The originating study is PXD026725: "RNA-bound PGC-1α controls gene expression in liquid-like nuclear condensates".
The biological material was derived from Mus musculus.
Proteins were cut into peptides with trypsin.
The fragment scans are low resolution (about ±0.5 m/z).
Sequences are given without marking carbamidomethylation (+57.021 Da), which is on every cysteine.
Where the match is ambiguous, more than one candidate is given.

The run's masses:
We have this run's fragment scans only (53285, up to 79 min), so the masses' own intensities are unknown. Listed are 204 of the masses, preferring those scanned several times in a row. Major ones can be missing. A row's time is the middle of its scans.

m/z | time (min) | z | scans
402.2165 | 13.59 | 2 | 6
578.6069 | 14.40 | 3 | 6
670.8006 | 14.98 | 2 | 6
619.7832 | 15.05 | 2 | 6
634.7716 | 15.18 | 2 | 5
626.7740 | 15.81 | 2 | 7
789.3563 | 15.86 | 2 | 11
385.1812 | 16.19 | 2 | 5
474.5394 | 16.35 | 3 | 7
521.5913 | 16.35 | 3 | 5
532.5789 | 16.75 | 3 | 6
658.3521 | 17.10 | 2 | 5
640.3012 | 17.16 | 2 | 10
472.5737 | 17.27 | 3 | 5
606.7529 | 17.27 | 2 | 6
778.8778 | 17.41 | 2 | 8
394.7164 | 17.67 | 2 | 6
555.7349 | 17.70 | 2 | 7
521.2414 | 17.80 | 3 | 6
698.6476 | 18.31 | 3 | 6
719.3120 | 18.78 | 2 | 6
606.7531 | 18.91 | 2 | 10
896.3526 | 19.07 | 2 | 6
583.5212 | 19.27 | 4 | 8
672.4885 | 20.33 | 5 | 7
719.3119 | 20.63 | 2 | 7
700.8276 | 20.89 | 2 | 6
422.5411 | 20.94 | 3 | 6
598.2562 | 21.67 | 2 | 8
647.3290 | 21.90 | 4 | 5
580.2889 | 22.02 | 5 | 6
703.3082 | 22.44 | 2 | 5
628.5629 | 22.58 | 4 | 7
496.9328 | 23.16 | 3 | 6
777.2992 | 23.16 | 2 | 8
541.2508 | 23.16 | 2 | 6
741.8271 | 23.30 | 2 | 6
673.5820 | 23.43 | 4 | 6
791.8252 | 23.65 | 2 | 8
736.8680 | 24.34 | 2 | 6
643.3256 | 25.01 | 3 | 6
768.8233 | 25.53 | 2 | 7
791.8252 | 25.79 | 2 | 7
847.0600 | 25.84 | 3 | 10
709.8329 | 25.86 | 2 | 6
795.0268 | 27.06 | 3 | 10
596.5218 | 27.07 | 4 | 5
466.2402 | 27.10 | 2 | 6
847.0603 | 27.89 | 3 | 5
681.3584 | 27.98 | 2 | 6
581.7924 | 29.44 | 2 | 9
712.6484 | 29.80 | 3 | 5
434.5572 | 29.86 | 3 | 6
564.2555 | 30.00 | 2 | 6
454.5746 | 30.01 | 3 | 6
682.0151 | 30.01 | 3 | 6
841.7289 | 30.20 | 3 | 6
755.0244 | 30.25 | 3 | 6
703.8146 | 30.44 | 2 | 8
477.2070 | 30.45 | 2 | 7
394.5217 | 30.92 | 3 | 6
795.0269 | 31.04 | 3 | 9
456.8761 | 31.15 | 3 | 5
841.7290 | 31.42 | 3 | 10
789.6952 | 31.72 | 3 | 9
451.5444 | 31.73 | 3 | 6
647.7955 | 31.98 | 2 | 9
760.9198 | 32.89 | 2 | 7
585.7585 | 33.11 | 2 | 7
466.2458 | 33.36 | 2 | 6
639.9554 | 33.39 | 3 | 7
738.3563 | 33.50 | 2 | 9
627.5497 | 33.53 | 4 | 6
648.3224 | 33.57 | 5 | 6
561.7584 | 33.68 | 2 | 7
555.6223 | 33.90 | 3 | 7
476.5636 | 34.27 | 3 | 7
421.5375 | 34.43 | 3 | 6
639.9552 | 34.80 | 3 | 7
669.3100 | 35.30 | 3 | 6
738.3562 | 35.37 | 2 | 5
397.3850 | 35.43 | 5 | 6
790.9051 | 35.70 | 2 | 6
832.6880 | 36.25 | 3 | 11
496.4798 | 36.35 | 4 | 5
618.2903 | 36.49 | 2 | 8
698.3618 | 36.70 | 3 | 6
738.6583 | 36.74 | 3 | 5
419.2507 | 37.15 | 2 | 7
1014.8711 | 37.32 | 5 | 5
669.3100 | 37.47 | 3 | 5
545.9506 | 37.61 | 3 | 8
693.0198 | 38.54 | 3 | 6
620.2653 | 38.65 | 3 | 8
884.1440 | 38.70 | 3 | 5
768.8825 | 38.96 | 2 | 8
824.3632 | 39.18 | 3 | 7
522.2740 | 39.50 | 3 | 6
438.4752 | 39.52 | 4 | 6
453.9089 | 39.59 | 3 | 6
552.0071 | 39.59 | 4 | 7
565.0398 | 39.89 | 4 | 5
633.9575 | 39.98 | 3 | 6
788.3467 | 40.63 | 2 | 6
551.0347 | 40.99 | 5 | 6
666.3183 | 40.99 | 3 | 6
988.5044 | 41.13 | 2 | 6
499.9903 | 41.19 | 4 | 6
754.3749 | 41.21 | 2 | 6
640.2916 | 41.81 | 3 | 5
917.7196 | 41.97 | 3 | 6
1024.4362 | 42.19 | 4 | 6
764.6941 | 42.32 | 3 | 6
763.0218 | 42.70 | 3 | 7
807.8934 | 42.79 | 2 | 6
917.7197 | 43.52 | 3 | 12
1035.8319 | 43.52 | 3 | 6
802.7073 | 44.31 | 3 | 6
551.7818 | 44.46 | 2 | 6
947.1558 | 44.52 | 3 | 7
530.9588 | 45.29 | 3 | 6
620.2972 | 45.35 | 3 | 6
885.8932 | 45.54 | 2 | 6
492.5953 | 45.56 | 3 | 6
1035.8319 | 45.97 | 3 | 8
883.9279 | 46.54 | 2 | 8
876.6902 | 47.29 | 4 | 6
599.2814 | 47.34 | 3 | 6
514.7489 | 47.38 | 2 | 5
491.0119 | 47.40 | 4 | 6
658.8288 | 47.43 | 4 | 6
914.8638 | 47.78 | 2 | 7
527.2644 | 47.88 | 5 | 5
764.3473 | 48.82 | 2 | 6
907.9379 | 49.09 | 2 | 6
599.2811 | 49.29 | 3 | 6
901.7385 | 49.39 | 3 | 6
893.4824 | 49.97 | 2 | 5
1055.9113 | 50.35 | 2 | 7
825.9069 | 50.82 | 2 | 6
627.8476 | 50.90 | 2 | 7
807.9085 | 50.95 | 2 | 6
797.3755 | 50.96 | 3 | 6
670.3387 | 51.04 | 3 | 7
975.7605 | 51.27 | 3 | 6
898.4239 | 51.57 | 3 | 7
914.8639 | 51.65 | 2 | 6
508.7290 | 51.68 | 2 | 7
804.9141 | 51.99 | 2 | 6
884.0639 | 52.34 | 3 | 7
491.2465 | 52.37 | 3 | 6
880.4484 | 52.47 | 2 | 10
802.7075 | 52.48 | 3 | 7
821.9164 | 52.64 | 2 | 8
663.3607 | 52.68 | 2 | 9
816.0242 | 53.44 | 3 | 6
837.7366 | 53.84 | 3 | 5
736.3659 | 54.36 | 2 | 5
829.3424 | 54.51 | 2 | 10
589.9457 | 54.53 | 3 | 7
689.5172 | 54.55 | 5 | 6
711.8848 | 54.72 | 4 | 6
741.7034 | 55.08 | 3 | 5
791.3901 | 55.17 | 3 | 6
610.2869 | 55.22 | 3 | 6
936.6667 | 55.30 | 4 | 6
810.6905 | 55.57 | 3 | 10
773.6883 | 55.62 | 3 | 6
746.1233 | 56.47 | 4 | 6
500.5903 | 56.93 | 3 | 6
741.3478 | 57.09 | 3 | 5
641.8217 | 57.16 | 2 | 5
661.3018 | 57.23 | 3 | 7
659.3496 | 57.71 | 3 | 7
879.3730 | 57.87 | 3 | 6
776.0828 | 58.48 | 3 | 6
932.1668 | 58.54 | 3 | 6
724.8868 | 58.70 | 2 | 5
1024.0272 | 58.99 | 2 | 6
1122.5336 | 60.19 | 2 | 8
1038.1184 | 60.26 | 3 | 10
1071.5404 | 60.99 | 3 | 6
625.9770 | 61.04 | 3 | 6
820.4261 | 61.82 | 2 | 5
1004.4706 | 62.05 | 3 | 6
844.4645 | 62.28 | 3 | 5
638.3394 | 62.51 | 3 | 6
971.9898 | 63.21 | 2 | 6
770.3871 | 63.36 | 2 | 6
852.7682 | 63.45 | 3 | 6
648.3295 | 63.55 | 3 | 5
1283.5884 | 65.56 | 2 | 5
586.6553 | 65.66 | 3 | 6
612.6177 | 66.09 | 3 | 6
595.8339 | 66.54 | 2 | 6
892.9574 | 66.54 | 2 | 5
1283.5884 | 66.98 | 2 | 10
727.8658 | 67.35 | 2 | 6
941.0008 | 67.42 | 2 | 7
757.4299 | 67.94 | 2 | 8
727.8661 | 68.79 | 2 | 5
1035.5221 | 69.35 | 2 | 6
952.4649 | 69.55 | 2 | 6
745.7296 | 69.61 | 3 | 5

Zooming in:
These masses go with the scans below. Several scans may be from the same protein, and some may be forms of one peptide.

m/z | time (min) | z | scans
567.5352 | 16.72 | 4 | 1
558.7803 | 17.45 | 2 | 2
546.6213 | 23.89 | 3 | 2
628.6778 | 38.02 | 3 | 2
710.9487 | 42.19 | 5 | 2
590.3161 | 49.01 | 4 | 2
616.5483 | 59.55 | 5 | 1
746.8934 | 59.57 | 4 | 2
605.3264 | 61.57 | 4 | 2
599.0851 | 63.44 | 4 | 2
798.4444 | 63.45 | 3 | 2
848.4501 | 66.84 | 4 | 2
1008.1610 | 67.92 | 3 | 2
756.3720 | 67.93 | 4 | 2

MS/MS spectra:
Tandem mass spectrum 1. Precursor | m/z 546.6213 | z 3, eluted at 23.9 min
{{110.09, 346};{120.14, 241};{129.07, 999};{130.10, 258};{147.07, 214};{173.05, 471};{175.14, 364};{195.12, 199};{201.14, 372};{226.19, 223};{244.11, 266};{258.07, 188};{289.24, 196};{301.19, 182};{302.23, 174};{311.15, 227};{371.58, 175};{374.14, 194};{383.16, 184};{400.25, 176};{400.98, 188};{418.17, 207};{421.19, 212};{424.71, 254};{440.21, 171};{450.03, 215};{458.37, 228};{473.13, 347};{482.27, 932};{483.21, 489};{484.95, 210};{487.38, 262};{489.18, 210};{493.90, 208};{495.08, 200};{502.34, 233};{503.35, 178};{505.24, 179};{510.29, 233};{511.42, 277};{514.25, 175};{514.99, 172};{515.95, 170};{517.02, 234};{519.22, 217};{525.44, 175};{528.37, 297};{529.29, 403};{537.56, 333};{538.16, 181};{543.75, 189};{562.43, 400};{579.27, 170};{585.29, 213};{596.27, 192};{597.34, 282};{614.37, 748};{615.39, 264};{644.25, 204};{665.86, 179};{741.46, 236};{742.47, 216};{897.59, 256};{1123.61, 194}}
Rank 1: VTAENPEGVTEHKVK (99%)
Annotated peaks: 147.07 [y1], 511.42 [y4], 741.46 [y6], 1123.61 [y10], 562.43 [y10^2+], 201.14 [b2], 129.07 [y1-H2O], 173.05 [a2], 371.58 [b7^2+ or y6^2+], 897.59 [y8 or b9], 110.09 [imm(H)]

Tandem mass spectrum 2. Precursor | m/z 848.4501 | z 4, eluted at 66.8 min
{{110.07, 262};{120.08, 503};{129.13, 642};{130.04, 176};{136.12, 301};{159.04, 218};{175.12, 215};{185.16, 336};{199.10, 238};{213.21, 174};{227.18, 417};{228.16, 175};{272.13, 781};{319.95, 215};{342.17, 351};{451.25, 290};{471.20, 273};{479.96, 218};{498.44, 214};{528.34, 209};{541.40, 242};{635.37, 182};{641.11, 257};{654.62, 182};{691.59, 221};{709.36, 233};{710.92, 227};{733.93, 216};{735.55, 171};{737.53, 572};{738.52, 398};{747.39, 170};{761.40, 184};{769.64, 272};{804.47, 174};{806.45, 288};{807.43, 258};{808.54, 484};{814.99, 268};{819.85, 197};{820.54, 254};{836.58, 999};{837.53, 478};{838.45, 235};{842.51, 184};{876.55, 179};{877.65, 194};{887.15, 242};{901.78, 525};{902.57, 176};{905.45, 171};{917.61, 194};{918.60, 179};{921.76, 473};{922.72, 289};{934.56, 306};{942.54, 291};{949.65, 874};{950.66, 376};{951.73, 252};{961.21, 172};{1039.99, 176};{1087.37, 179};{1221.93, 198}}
Rank 1: ASLRIPVVLPEDEGIYTAFASNIKGNAICSGK (99%)
Annotated peaks: 451.25 [y4], 635.37 [y6], 806.45 [y8], 934.56 [y9], 769.64 [y15^2+], 819.85 [y16^2+], 901.78 [y17^2+], 1221.93 [y23^2+], 814.99 [y23^3+], 159.04 [b2], 272.13 [b3], 541.40 [b5], 319.95 [b6^2+], 737.53 [b7], 836.58 [b8], 949.65 [b9], 129.13 [y1-H2O], 808.54 [a8], 120.08 [imm(F)], 136.12 [imm(Y)], 837.53 [b8 iso1], 950.66 [b9 iso1]

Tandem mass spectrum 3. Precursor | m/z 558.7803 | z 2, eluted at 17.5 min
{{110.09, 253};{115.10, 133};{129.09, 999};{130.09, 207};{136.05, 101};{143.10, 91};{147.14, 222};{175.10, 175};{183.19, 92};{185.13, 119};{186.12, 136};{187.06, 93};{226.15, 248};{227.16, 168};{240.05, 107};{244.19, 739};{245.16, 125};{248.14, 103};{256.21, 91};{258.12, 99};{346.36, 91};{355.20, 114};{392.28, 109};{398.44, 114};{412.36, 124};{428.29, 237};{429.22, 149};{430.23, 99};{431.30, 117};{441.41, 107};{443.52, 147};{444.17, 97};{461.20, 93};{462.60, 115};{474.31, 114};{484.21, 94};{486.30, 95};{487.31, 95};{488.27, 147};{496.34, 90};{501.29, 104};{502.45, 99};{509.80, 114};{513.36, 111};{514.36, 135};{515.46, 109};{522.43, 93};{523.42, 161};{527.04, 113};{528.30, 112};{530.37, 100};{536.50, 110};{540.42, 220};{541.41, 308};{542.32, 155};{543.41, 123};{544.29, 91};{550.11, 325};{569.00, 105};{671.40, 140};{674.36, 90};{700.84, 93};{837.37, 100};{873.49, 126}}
Rank 1: QDSDLGKEPK (99%)
Annotated peaks: 147.14 [y1], 244.19 [y2], 501.29 [y4], 671.40 [y6], 873.49 [y8], 129.09 [y1-H2O], 355.20 [y3-H2O], 226.15 [y2-H2O or b2-H2O], 550.11 [p-H2O^2+]

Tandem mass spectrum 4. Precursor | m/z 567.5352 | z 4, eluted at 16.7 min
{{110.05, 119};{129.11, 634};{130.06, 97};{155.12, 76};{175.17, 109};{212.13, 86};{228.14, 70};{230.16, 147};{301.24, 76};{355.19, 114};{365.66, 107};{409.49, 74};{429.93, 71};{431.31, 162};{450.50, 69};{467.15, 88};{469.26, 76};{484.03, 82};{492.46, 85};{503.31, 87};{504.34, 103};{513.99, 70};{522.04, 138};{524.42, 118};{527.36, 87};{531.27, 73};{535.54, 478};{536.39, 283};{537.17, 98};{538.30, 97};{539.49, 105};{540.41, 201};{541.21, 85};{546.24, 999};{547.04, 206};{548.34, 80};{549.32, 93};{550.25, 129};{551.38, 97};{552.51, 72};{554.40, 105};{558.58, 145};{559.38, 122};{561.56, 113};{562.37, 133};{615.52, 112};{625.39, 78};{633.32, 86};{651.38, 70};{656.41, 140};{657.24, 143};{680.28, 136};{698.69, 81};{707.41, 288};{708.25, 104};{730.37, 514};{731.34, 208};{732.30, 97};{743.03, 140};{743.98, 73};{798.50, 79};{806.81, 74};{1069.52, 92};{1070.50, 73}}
Rank 1: TKAPEKQAPSCPNKPSDGQAR (99%)
Annotated peaks: 175.17 [y1], 431.31 [y4], 546.24 [y5], 633.32 [y6], 730.37 [y7], 365.66 [y7^2+], 429.93 [y8^2+], 1069.52 [y10], 535.54 [y10^2+], 615.52 [y11^2+], 707.41 [y13^2+], 743.03 [y14^2+], 806.81 [y15^2+], 680.28 [y19^3+], 230.16 [b2], 301.24 [b3], 527.36 [b5], 228.14 [y2-H2O], 212.13 [b2-H2O], 731.34 [y7 iso1], 1070.50 [y10 iso1]

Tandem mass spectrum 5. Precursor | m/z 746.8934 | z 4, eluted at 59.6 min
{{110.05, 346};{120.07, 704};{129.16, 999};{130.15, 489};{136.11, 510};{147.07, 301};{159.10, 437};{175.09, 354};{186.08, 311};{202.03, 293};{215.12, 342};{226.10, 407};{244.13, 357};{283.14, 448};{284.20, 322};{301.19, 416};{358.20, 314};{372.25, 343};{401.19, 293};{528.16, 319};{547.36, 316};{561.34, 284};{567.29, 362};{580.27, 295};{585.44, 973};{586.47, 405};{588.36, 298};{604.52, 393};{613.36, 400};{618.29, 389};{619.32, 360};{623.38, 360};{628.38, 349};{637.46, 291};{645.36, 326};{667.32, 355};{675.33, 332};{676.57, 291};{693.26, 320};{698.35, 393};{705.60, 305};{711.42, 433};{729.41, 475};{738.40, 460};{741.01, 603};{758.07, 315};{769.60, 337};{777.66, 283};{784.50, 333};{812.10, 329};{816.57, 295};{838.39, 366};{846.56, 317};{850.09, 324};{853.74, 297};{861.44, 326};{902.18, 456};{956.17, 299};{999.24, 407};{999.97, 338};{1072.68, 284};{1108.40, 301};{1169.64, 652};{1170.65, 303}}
Rank 1: VSNVAGDNACSGILTVKEPPSFLVKPER (90%)
Annotated peaks: 175.09 [y1], 401.19 [y3], 628.38 [y5], 1072.68 [y9], 1169.64 [y10], 637.46 [y17^3+], 999.24 [y18^2+], 301.19 [b3], 528.16 [b6], 159.10 [a2], 120.07 [imm(F)], 1170.65 [y10 iso1]

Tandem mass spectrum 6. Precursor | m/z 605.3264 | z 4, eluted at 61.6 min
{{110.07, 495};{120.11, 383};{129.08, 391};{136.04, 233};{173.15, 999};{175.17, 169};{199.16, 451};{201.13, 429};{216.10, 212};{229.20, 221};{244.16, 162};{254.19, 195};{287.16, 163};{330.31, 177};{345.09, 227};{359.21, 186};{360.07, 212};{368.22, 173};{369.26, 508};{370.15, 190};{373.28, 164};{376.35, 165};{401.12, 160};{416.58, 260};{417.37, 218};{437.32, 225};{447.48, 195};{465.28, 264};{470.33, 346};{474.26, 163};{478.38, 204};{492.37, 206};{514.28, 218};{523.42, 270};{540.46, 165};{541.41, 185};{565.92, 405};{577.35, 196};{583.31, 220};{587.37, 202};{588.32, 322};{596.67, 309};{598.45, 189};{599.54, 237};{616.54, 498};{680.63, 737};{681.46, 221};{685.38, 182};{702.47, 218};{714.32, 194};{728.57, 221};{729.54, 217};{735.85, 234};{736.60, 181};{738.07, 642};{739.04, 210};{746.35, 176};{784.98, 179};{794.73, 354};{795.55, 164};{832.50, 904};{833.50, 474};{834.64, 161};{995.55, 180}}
Rank 1: SIATVEMVIDGATGQLPHKTPPR (99%)
Annotated peaks: 175.17 [y1], 369.26 [y3], 470.33 [y4], 598.45 [y5], 368.22 [y6^2+], 832.50 [y7], 565.92 [y10^2+], 616.54 [y11^2+], 680.63 [y13^2+], 738.07 [y14^2+], 794.73 [y15^2+], 201.13 [b2], 373.28 [b4], 583.31 [b6-H2O], 728.57 [b15-H2O^2+], 784.98 [b16-H2O^2+], 173.15 [a2], 244.16 [a3], 254.19 [b3-H2O or y2-H2O], 110.07 [imm(H)], 833.50 [y7 iso1]

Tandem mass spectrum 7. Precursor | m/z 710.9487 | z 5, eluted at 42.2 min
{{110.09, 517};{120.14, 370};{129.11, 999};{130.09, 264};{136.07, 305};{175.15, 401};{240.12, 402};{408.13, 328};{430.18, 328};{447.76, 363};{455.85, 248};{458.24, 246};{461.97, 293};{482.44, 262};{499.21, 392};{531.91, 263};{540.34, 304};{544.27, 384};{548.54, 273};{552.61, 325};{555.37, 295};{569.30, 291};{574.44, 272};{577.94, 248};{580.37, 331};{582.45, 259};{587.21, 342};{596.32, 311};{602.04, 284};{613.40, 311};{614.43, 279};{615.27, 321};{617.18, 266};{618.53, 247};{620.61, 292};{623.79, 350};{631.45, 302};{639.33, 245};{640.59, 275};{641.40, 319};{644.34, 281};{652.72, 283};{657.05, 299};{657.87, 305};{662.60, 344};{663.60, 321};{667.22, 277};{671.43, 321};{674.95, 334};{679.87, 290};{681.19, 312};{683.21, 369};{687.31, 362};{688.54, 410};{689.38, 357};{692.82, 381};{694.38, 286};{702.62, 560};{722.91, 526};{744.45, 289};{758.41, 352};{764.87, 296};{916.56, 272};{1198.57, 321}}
Rank 1: AGHSQCSGHLTVKEPPYFVEKPQSQDVNPGTR (90%)
Annotated peaks: 175.15 [y1], 430.18 [y4], 544.27 [y5], 758.41 [y7], 1198.57 [y11], 687.31 [y18^3+], 129.11 [b2], 641.40 [b6], 461.97 [b9^2+], 618.53 [b12^2+], 916.56 [b17-H2O^2+], 110.09 [imm(H)], 120.14 [imm(F)], 136.07 [imm(Y)]

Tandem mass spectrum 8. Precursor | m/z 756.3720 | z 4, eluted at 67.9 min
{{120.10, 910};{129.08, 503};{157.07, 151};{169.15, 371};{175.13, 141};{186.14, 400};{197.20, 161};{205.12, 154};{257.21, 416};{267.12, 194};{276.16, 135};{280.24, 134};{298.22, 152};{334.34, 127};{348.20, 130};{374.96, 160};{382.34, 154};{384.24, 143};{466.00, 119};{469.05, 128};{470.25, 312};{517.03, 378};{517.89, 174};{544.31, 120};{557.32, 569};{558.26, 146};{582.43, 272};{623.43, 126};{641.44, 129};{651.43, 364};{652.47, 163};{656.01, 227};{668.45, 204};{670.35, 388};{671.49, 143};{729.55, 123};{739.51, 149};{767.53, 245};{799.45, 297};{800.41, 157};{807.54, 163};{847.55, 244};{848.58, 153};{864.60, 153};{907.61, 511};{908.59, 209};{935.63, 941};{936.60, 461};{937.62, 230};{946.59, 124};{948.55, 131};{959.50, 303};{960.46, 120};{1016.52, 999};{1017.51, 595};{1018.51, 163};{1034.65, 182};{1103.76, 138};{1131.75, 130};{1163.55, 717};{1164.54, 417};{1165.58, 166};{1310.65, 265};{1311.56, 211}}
Rank 1: AGGVGGLRVPAPVTMDSFFFGCELSGHTR (99%)
Annotated peaks: 175.13 [y1], 276.16 [y2], 470.25 [y4], 557.32 [y5], 670.35 [y6], 799.45 [y7], 959.50 [y8], 1016.52 [y9], 1163.55 [y10], 582.43 [y10^2+], 1310.65 [y11], 656.01 [y11^2+], 729.55 [y12^2+], 946.59 [y16^2+], 129.08 [b2], 186.14 [b3], 668.45 [b8], 767.53 [b9], 384.24 [b9^2+], 864.60 [b10], 935.63 [b11], 517.03 [b12^2+], 1131.75 [b13], 157.07 [y1-H2O], 267.12 [b4-H2O], 651.43 [b8-NH3], 847.55 [b10-NH3], 739.51 [a9], 907.61 [a11 or y25-H2O^3+], 1103.76 [a13 or b22-H2O^2+], 120.10 [imm(F)], 558.26 [y5 iso1], 652.47 [b8-NH3 iso1], 671.49 [y6 iso1], 800.41 [y7 iso1], 848.58 [b10-NH3 iso1], 936.60 [b11 iso1], 960.46 [y8 iso1], 1017.51 [y9 iso1], 1164.54 [y10 iso1], 1311.56 [y11 iso1]

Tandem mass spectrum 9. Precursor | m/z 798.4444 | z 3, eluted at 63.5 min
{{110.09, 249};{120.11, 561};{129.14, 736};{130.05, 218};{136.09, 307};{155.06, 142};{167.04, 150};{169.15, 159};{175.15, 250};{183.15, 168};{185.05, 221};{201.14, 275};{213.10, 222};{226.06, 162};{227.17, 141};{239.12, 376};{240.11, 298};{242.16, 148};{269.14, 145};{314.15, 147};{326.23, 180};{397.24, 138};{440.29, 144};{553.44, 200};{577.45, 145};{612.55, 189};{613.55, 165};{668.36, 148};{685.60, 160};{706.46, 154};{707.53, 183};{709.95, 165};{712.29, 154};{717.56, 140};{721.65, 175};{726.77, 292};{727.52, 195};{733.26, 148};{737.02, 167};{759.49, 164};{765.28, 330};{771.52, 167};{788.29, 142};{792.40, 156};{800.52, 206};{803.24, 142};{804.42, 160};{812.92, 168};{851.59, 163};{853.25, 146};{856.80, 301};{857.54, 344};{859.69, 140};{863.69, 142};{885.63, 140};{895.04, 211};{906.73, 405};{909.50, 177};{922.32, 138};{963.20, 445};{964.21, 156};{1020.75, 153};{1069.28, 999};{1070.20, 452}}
Rank 1: QKPDIVLFPEPVRVLEGETAR (99%)
Annotated peaks: 175.15 [y1], 726.77 [y13^2+], 800.52 [y14^2+], 856.80 [y15^2+], 906.73 [y16^2+], 963.20 [y17^2+], 1020.75 [y18^2+], 1069.28 [y19^2+], 129.14 [b2^2+], 326.23 [a3], 239.12 [b2-H2O or y4^2+], 120.11 [imm(F)]

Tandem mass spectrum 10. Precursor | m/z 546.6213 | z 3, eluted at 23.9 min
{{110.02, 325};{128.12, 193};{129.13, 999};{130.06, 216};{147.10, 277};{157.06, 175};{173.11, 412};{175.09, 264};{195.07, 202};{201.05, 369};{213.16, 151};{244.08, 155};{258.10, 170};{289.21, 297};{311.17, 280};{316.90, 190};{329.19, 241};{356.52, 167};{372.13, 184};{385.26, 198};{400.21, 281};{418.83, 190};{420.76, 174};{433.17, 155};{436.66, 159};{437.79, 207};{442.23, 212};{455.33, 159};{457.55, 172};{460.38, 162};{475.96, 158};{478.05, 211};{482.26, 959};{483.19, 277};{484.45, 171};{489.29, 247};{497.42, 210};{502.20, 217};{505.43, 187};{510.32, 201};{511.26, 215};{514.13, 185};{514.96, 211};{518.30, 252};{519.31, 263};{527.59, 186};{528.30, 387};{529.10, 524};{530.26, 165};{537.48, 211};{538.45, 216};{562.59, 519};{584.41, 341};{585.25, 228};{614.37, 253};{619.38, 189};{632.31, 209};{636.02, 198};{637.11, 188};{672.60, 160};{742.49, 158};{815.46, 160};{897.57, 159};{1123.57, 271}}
Same precursor as scan 1 and at about the same time. The peaks in common include that scan's b2, y1, y4, y10 and y10^2+.
Rank 1: VTAENPEGVTEHKVK (99%)
Annotated peaks: 147.10 [y1], 511.26 [y4], 420.76 [y7^2+], 1123.57 [y10], 562.59 [y10^2+], 619.38 [y11^2+], 201.05 [b2], 129.13 [y1-H2O], 173.11 [a2], 244.08 [a3], 897.57 [y8 or b9], 110.02 [imm(H)]

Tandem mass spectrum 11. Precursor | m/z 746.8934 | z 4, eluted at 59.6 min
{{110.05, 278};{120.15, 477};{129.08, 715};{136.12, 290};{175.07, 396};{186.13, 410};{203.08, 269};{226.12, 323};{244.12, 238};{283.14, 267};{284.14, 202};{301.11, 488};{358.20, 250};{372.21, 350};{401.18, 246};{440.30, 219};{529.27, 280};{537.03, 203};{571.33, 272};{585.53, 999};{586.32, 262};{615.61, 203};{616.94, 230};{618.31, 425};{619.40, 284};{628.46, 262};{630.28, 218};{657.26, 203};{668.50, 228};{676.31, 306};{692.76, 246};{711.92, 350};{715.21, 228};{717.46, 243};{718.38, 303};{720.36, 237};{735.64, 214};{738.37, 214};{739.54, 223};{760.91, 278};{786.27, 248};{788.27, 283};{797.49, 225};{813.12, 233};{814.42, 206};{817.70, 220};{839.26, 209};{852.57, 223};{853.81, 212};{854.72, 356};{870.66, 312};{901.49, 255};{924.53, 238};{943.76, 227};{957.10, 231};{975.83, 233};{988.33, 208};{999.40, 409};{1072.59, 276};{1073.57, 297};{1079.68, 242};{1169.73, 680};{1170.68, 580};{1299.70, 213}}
Same precursor as scan 5 and at about the same time. Shared peaks include scan 5's b3, y1, y3, y5, y9, y10 and y18^2+.
Rank 1: VSNVAGDNACSGILTVKEPPSFLVKPER (90%)
Annotated peaks: 175.07 [y1], 401.18 [y3], 529.27 [y4], 628.46 [y5], 1072.59 [y9], 1169.73 [y10], 585.53 [y10^2+], 870.66 [y15^2+], 618.31 [y16^3+], 999.40 [y18^2+], 301.11 [b3], 988.33 [b10], 957.10 [b19^2+], 283.14 [b3-H2O], 372.21 [a4], 537.03 [y9^2+ or y14-H2O^3+], 120.15 [imm(F)], 1170.68 [y10 iso1]

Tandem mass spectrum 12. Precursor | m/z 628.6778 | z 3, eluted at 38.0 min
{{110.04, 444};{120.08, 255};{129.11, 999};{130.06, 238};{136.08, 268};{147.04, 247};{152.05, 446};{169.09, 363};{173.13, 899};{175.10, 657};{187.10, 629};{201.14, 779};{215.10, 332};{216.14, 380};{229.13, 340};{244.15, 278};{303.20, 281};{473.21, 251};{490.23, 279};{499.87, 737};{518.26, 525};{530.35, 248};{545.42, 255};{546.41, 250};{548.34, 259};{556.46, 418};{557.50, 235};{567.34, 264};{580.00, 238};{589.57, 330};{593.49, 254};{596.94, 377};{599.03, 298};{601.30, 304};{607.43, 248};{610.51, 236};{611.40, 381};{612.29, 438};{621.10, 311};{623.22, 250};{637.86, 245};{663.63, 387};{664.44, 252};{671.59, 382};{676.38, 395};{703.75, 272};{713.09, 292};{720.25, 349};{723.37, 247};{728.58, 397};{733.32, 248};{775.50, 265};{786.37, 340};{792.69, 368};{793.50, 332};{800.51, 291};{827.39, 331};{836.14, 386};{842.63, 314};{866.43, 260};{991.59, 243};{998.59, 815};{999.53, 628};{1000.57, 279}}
Rank 1: SLVEESQLPDGKKGLQR (99%)
Annotated peaks: 175.10 [y1], 303.20 [y2], 473.21 [y4], 601.30 [y5], 786.37 [y7], 998.59 [y9], 499.87 [y9^2+], 556.46 [y10^2+], 728.58 [y13^2+], 842.63 [y15^2+], 201.14 [b2], 173.13 [a2], 530.35 [a5], 999.53 [y9 iso1]

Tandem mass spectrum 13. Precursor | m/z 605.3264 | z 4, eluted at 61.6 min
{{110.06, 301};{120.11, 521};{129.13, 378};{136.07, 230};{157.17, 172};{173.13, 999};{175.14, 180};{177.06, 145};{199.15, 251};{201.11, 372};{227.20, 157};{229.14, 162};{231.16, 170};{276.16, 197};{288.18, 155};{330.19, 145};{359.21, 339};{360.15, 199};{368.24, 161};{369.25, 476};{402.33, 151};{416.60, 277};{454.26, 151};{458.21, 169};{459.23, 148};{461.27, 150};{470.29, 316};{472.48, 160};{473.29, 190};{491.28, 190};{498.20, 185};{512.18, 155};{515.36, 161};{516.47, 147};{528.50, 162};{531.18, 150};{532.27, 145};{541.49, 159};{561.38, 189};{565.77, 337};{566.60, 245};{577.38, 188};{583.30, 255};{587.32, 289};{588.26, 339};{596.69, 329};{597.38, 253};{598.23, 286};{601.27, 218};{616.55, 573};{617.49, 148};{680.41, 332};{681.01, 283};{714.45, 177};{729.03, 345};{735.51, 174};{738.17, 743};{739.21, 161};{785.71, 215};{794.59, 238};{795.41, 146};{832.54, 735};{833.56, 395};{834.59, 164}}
Same precursor as scan 6 and at about the same time. Shared peaks include scan 6's y3, y4, y6^2+, y7, y11^2+, y13^2+, y14^2+ and y15^2+.
Rank 1: SIATVEMVIDGATGQLPHKTPPR (99%)
Annotated peaks: 175.14 [y1], 369.25 [y3], 470.29 [y4], 735.51 [y6], 368.24 [y6^2+], 832.54 [y7], 616.55 [y11^2+], 680.41 [y13^2+], 738.17 [y14^2+], 794.59 [y15^2+], 201.11 [b2], 157.17 [y1-H2O], 583.30 [b6-H2O], 173.13 [a2], 454.26 [b5-H2O or y13^3+], 110.06 [imm(H)], 833.56 [y7 iso1]

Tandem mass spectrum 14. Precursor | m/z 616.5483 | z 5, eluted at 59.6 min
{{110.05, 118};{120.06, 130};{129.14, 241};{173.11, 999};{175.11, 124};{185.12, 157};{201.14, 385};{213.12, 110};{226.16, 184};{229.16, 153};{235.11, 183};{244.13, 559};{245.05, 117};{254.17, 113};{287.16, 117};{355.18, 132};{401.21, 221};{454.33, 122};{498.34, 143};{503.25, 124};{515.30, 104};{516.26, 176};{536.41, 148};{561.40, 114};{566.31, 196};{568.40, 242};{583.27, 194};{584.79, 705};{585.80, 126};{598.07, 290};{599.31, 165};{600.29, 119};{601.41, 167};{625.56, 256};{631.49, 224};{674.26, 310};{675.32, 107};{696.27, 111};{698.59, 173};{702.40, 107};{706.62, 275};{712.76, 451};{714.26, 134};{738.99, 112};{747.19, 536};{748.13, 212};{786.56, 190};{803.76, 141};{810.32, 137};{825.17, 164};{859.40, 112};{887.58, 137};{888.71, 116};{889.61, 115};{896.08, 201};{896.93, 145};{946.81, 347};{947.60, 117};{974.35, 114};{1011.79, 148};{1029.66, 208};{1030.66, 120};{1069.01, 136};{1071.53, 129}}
Against scan 6, this peptide measures about 660.43 Da heavier. Recurring here: that scan's b2. Moved by the same mass, divided by the ion's charge: that scan's y3 to 1029.66 (y9 here), y6^2+ to 698.59 (y12^2+ here), y10^2+ to 896.08 (y16^2+ here), y11^2+ to 946.81 (y17^2+ here).
Rank 1: SIATVEMVIDGATGQLPHKTPPRIPPKPK (90%)
Annotated peaks: 244.13 [y2], 566.31 [y5], 1029.66 [y9], 698.59 [y12^2+], 747.19 [y13^2+], 803.76 [y14^2+], 896.08 [y16^2+], 946.81 [y17^2+], 674.26 [y19^3+], 712.76 [y20^3+], 201.14 [b2], 601.41 [b6], 129.14 [y1-H2O], 226.16 [y2-H2O], 254.17 [b3-H2O], 454.33 [b5-H2O], 583.27 [b6-H2O], 714.26 [b7-H2O], 173.11 [a2], 355.18 [b4-H2O or y3-NH3], 110.05 [imm(H)], 1030.66 [y9 iso1]

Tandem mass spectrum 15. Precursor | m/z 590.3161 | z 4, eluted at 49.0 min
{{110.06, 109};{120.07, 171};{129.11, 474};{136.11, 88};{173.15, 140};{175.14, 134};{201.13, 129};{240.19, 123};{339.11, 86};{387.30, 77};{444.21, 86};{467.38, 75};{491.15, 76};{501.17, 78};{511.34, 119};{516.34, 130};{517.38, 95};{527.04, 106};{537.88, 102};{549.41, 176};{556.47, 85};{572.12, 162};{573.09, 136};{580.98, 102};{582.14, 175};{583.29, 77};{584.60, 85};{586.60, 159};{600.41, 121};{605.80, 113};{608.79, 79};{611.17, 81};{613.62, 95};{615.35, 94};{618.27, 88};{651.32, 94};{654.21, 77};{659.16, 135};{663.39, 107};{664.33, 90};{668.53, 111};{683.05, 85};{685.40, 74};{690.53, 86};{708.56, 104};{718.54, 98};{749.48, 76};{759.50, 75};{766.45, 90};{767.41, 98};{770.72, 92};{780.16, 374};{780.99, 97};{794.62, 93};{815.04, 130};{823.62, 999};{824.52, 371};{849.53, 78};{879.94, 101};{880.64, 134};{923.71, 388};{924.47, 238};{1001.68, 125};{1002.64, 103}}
Rank 1: KEVGVSISGSTVREEHFEVLR (99%)
Annotated peaks: 175.14 [y1], 387.30 [y3], 516.34 [y4], 663.39 [y5], 823.62 [y14^2+], 879.94 [y15^2+], 923.71 [y16^2+], 1001.68 [y18^2+], 600.41 [b6], 651.32 [b13^2+], 240.19 [b2-H2O], 780.16 [y13^2+ or b15^2+], 110.06 [imm(H)], 120.07 [imm(F)]

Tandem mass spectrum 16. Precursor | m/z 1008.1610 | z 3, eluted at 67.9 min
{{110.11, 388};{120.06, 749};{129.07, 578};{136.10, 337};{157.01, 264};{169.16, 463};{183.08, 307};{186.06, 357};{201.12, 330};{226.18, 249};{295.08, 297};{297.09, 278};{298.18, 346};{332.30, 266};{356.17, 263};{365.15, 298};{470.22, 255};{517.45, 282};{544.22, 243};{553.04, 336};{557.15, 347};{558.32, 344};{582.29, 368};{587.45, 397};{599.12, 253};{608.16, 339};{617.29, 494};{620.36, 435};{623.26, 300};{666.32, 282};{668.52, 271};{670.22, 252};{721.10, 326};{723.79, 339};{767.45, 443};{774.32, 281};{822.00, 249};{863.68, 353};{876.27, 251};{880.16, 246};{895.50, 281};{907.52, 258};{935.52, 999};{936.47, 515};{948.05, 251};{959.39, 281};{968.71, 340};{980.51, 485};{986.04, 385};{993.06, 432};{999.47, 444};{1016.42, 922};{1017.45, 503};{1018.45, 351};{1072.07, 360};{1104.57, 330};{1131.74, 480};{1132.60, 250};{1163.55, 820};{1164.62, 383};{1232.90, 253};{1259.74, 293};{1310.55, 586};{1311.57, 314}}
Same neutral mass as scan 8, at another charge and at about the same time. Recurring here: that scan's y4, y5, y6, y8, y9, y10, y10^2+ and y11.
Rank 1: AGGVGGLRVPAPVTMDSFFFGCELSGHTR (99%)
Annotated peaks: 470.22 [y4], 557.15 [y5], 670.22 [y6], 959.39 [y8], 1016.42 [y9], 1163.55 [y10], 582.29 [y10^2+], 1310.55 [y11], 129.07 [b2], 186.06 [b3], 668.52 [b8], 767.45 [b9], 935.52 [b11], 1131.74 [b13], 617.29 [b14^2+], 157.01 [y1-H2O], 774.32 [b17-H2O^2+], 907.52 [a11 or y25-H2O^3+], 110.11 [imm(H)], 120.06 [imm(F)], 936.47 [b11 iso1], 1017.45 [y9 iso1], 1132.60 [b13 iso1], 1164.62 [y10 iso1], 1311.57 [y11 iso1]

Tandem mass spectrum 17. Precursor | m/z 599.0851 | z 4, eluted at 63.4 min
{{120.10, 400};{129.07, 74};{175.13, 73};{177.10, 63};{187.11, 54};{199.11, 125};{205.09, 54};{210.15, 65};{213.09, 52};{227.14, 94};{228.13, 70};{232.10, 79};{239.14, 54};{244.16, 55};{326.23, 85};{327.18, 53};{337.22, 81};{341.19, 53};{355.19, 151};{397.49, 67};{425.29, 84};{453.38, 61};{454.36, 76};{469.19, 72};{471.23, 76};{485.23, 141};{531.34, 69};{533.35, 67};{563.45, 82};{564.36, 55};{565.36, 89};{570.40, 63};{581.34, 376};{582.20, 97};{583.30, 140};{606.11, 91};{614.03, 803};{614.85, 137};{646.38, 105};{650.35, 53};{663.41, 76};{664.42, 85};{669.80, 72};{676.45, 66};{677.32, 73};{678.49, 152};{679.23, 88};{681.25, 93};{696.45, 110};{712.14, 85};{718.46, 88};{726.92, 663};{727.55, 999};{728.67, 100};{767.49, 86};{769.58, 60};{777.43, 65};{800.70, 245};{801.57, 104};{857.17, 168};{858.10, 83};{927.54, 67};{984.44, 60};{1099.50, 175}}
The same neutral mass as scan 9, at another charge and at about the same time. The peaks in common include scan 9's b2^2+, y1, y13^2+, y14^2+ and y15^2+.
Rank 1: QKPDIVLFPEPVRVLEGETAR (99%)
Annotated peaks: 175.13 [y1], 533.35 [y5], 614.03 [y11^2+], 678.49 [y12^2+], 726.92 [y13^2+], 485.23 [y13^3+], 800.70 [y14^2+], 857.17 [y15^2+], 129.07 [b2^2+], 469.19 [b4], 681.25 [b6], 341.19 [b6^2+], 471.23 [b8^2+], 337.22 [b3-NH3], 663.41 [b6-H2O], 664.42 [b6-NH3], 777.43 [b7-NH3], 326.23 [a3], 565.36 [y10^2+ or b5-NH3], 120.10 [imm(F)]

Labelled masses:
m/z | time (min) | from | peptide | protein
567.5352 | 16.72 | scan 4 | TKAPEKQAPSCPNKPSDGQAR | Lmod1
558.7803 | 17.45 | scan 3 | QDSDLGKEPK | Lmod1
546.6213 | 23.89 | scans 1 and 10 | VTAENPEGVTEHKVK | Ttn
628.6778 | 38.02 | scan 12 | SLVEESQLPDGKKGLQR | Ttn
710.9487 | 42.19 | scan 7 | AGHSQCSGHLTVKEPPYFVEKPQSQDVNPGTR | Ttn
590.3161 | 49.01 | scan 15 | KEVGVSISGSTVREEHFEVLR | Ttn
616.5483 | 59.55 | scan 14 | SIATVEMVIDGATGQLPHKTPPRIPPKPK | Ttn
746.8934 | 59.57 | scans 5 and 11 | VSNVAGDNACSGILTVKEPPSFLVKPER | Ttn
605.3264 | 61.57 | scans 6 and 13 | SIATVEMVIDGATGQLPHKTPPR | Ttn
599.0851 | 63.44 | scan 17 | QKPDIVLFPEPVRVLEGETAR | Ttn
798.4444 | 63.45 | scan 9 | QKPDIVLFPEPVRVLEGETAR | Ttn
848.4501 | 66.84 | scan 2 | ASLRIPVVLPEDEGIYTAFASNIKGNAICSGK | Ttn
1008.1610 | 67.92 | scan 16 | AGGVGGLRVPAPVTMDSFFFGCELSGHTR | Npm3
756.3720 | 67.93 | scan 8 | AGGVGGLRVPAPVTMDSFFFGCELSGHTR | Npm3

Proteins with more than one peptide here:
- Scans 1, 2, 5, 6, 7, 9, 10, 11, 12, 13, 14, 15 and 17: 9 peptides of Titin (Ttn, A2ASS6). These scans cover residues 233-261, 903-923, 1349-1380, 1805-1821, 1845-1865, 1918-1932, 5641-5672 and 6199-6226 of its 35213 residues.
- Scans 3 and 4: 2 peptides of Leiomodin-1 (Lmod1, Q8BVA4). These scans cover residues 117-126 and 283-303 of its 595 residues.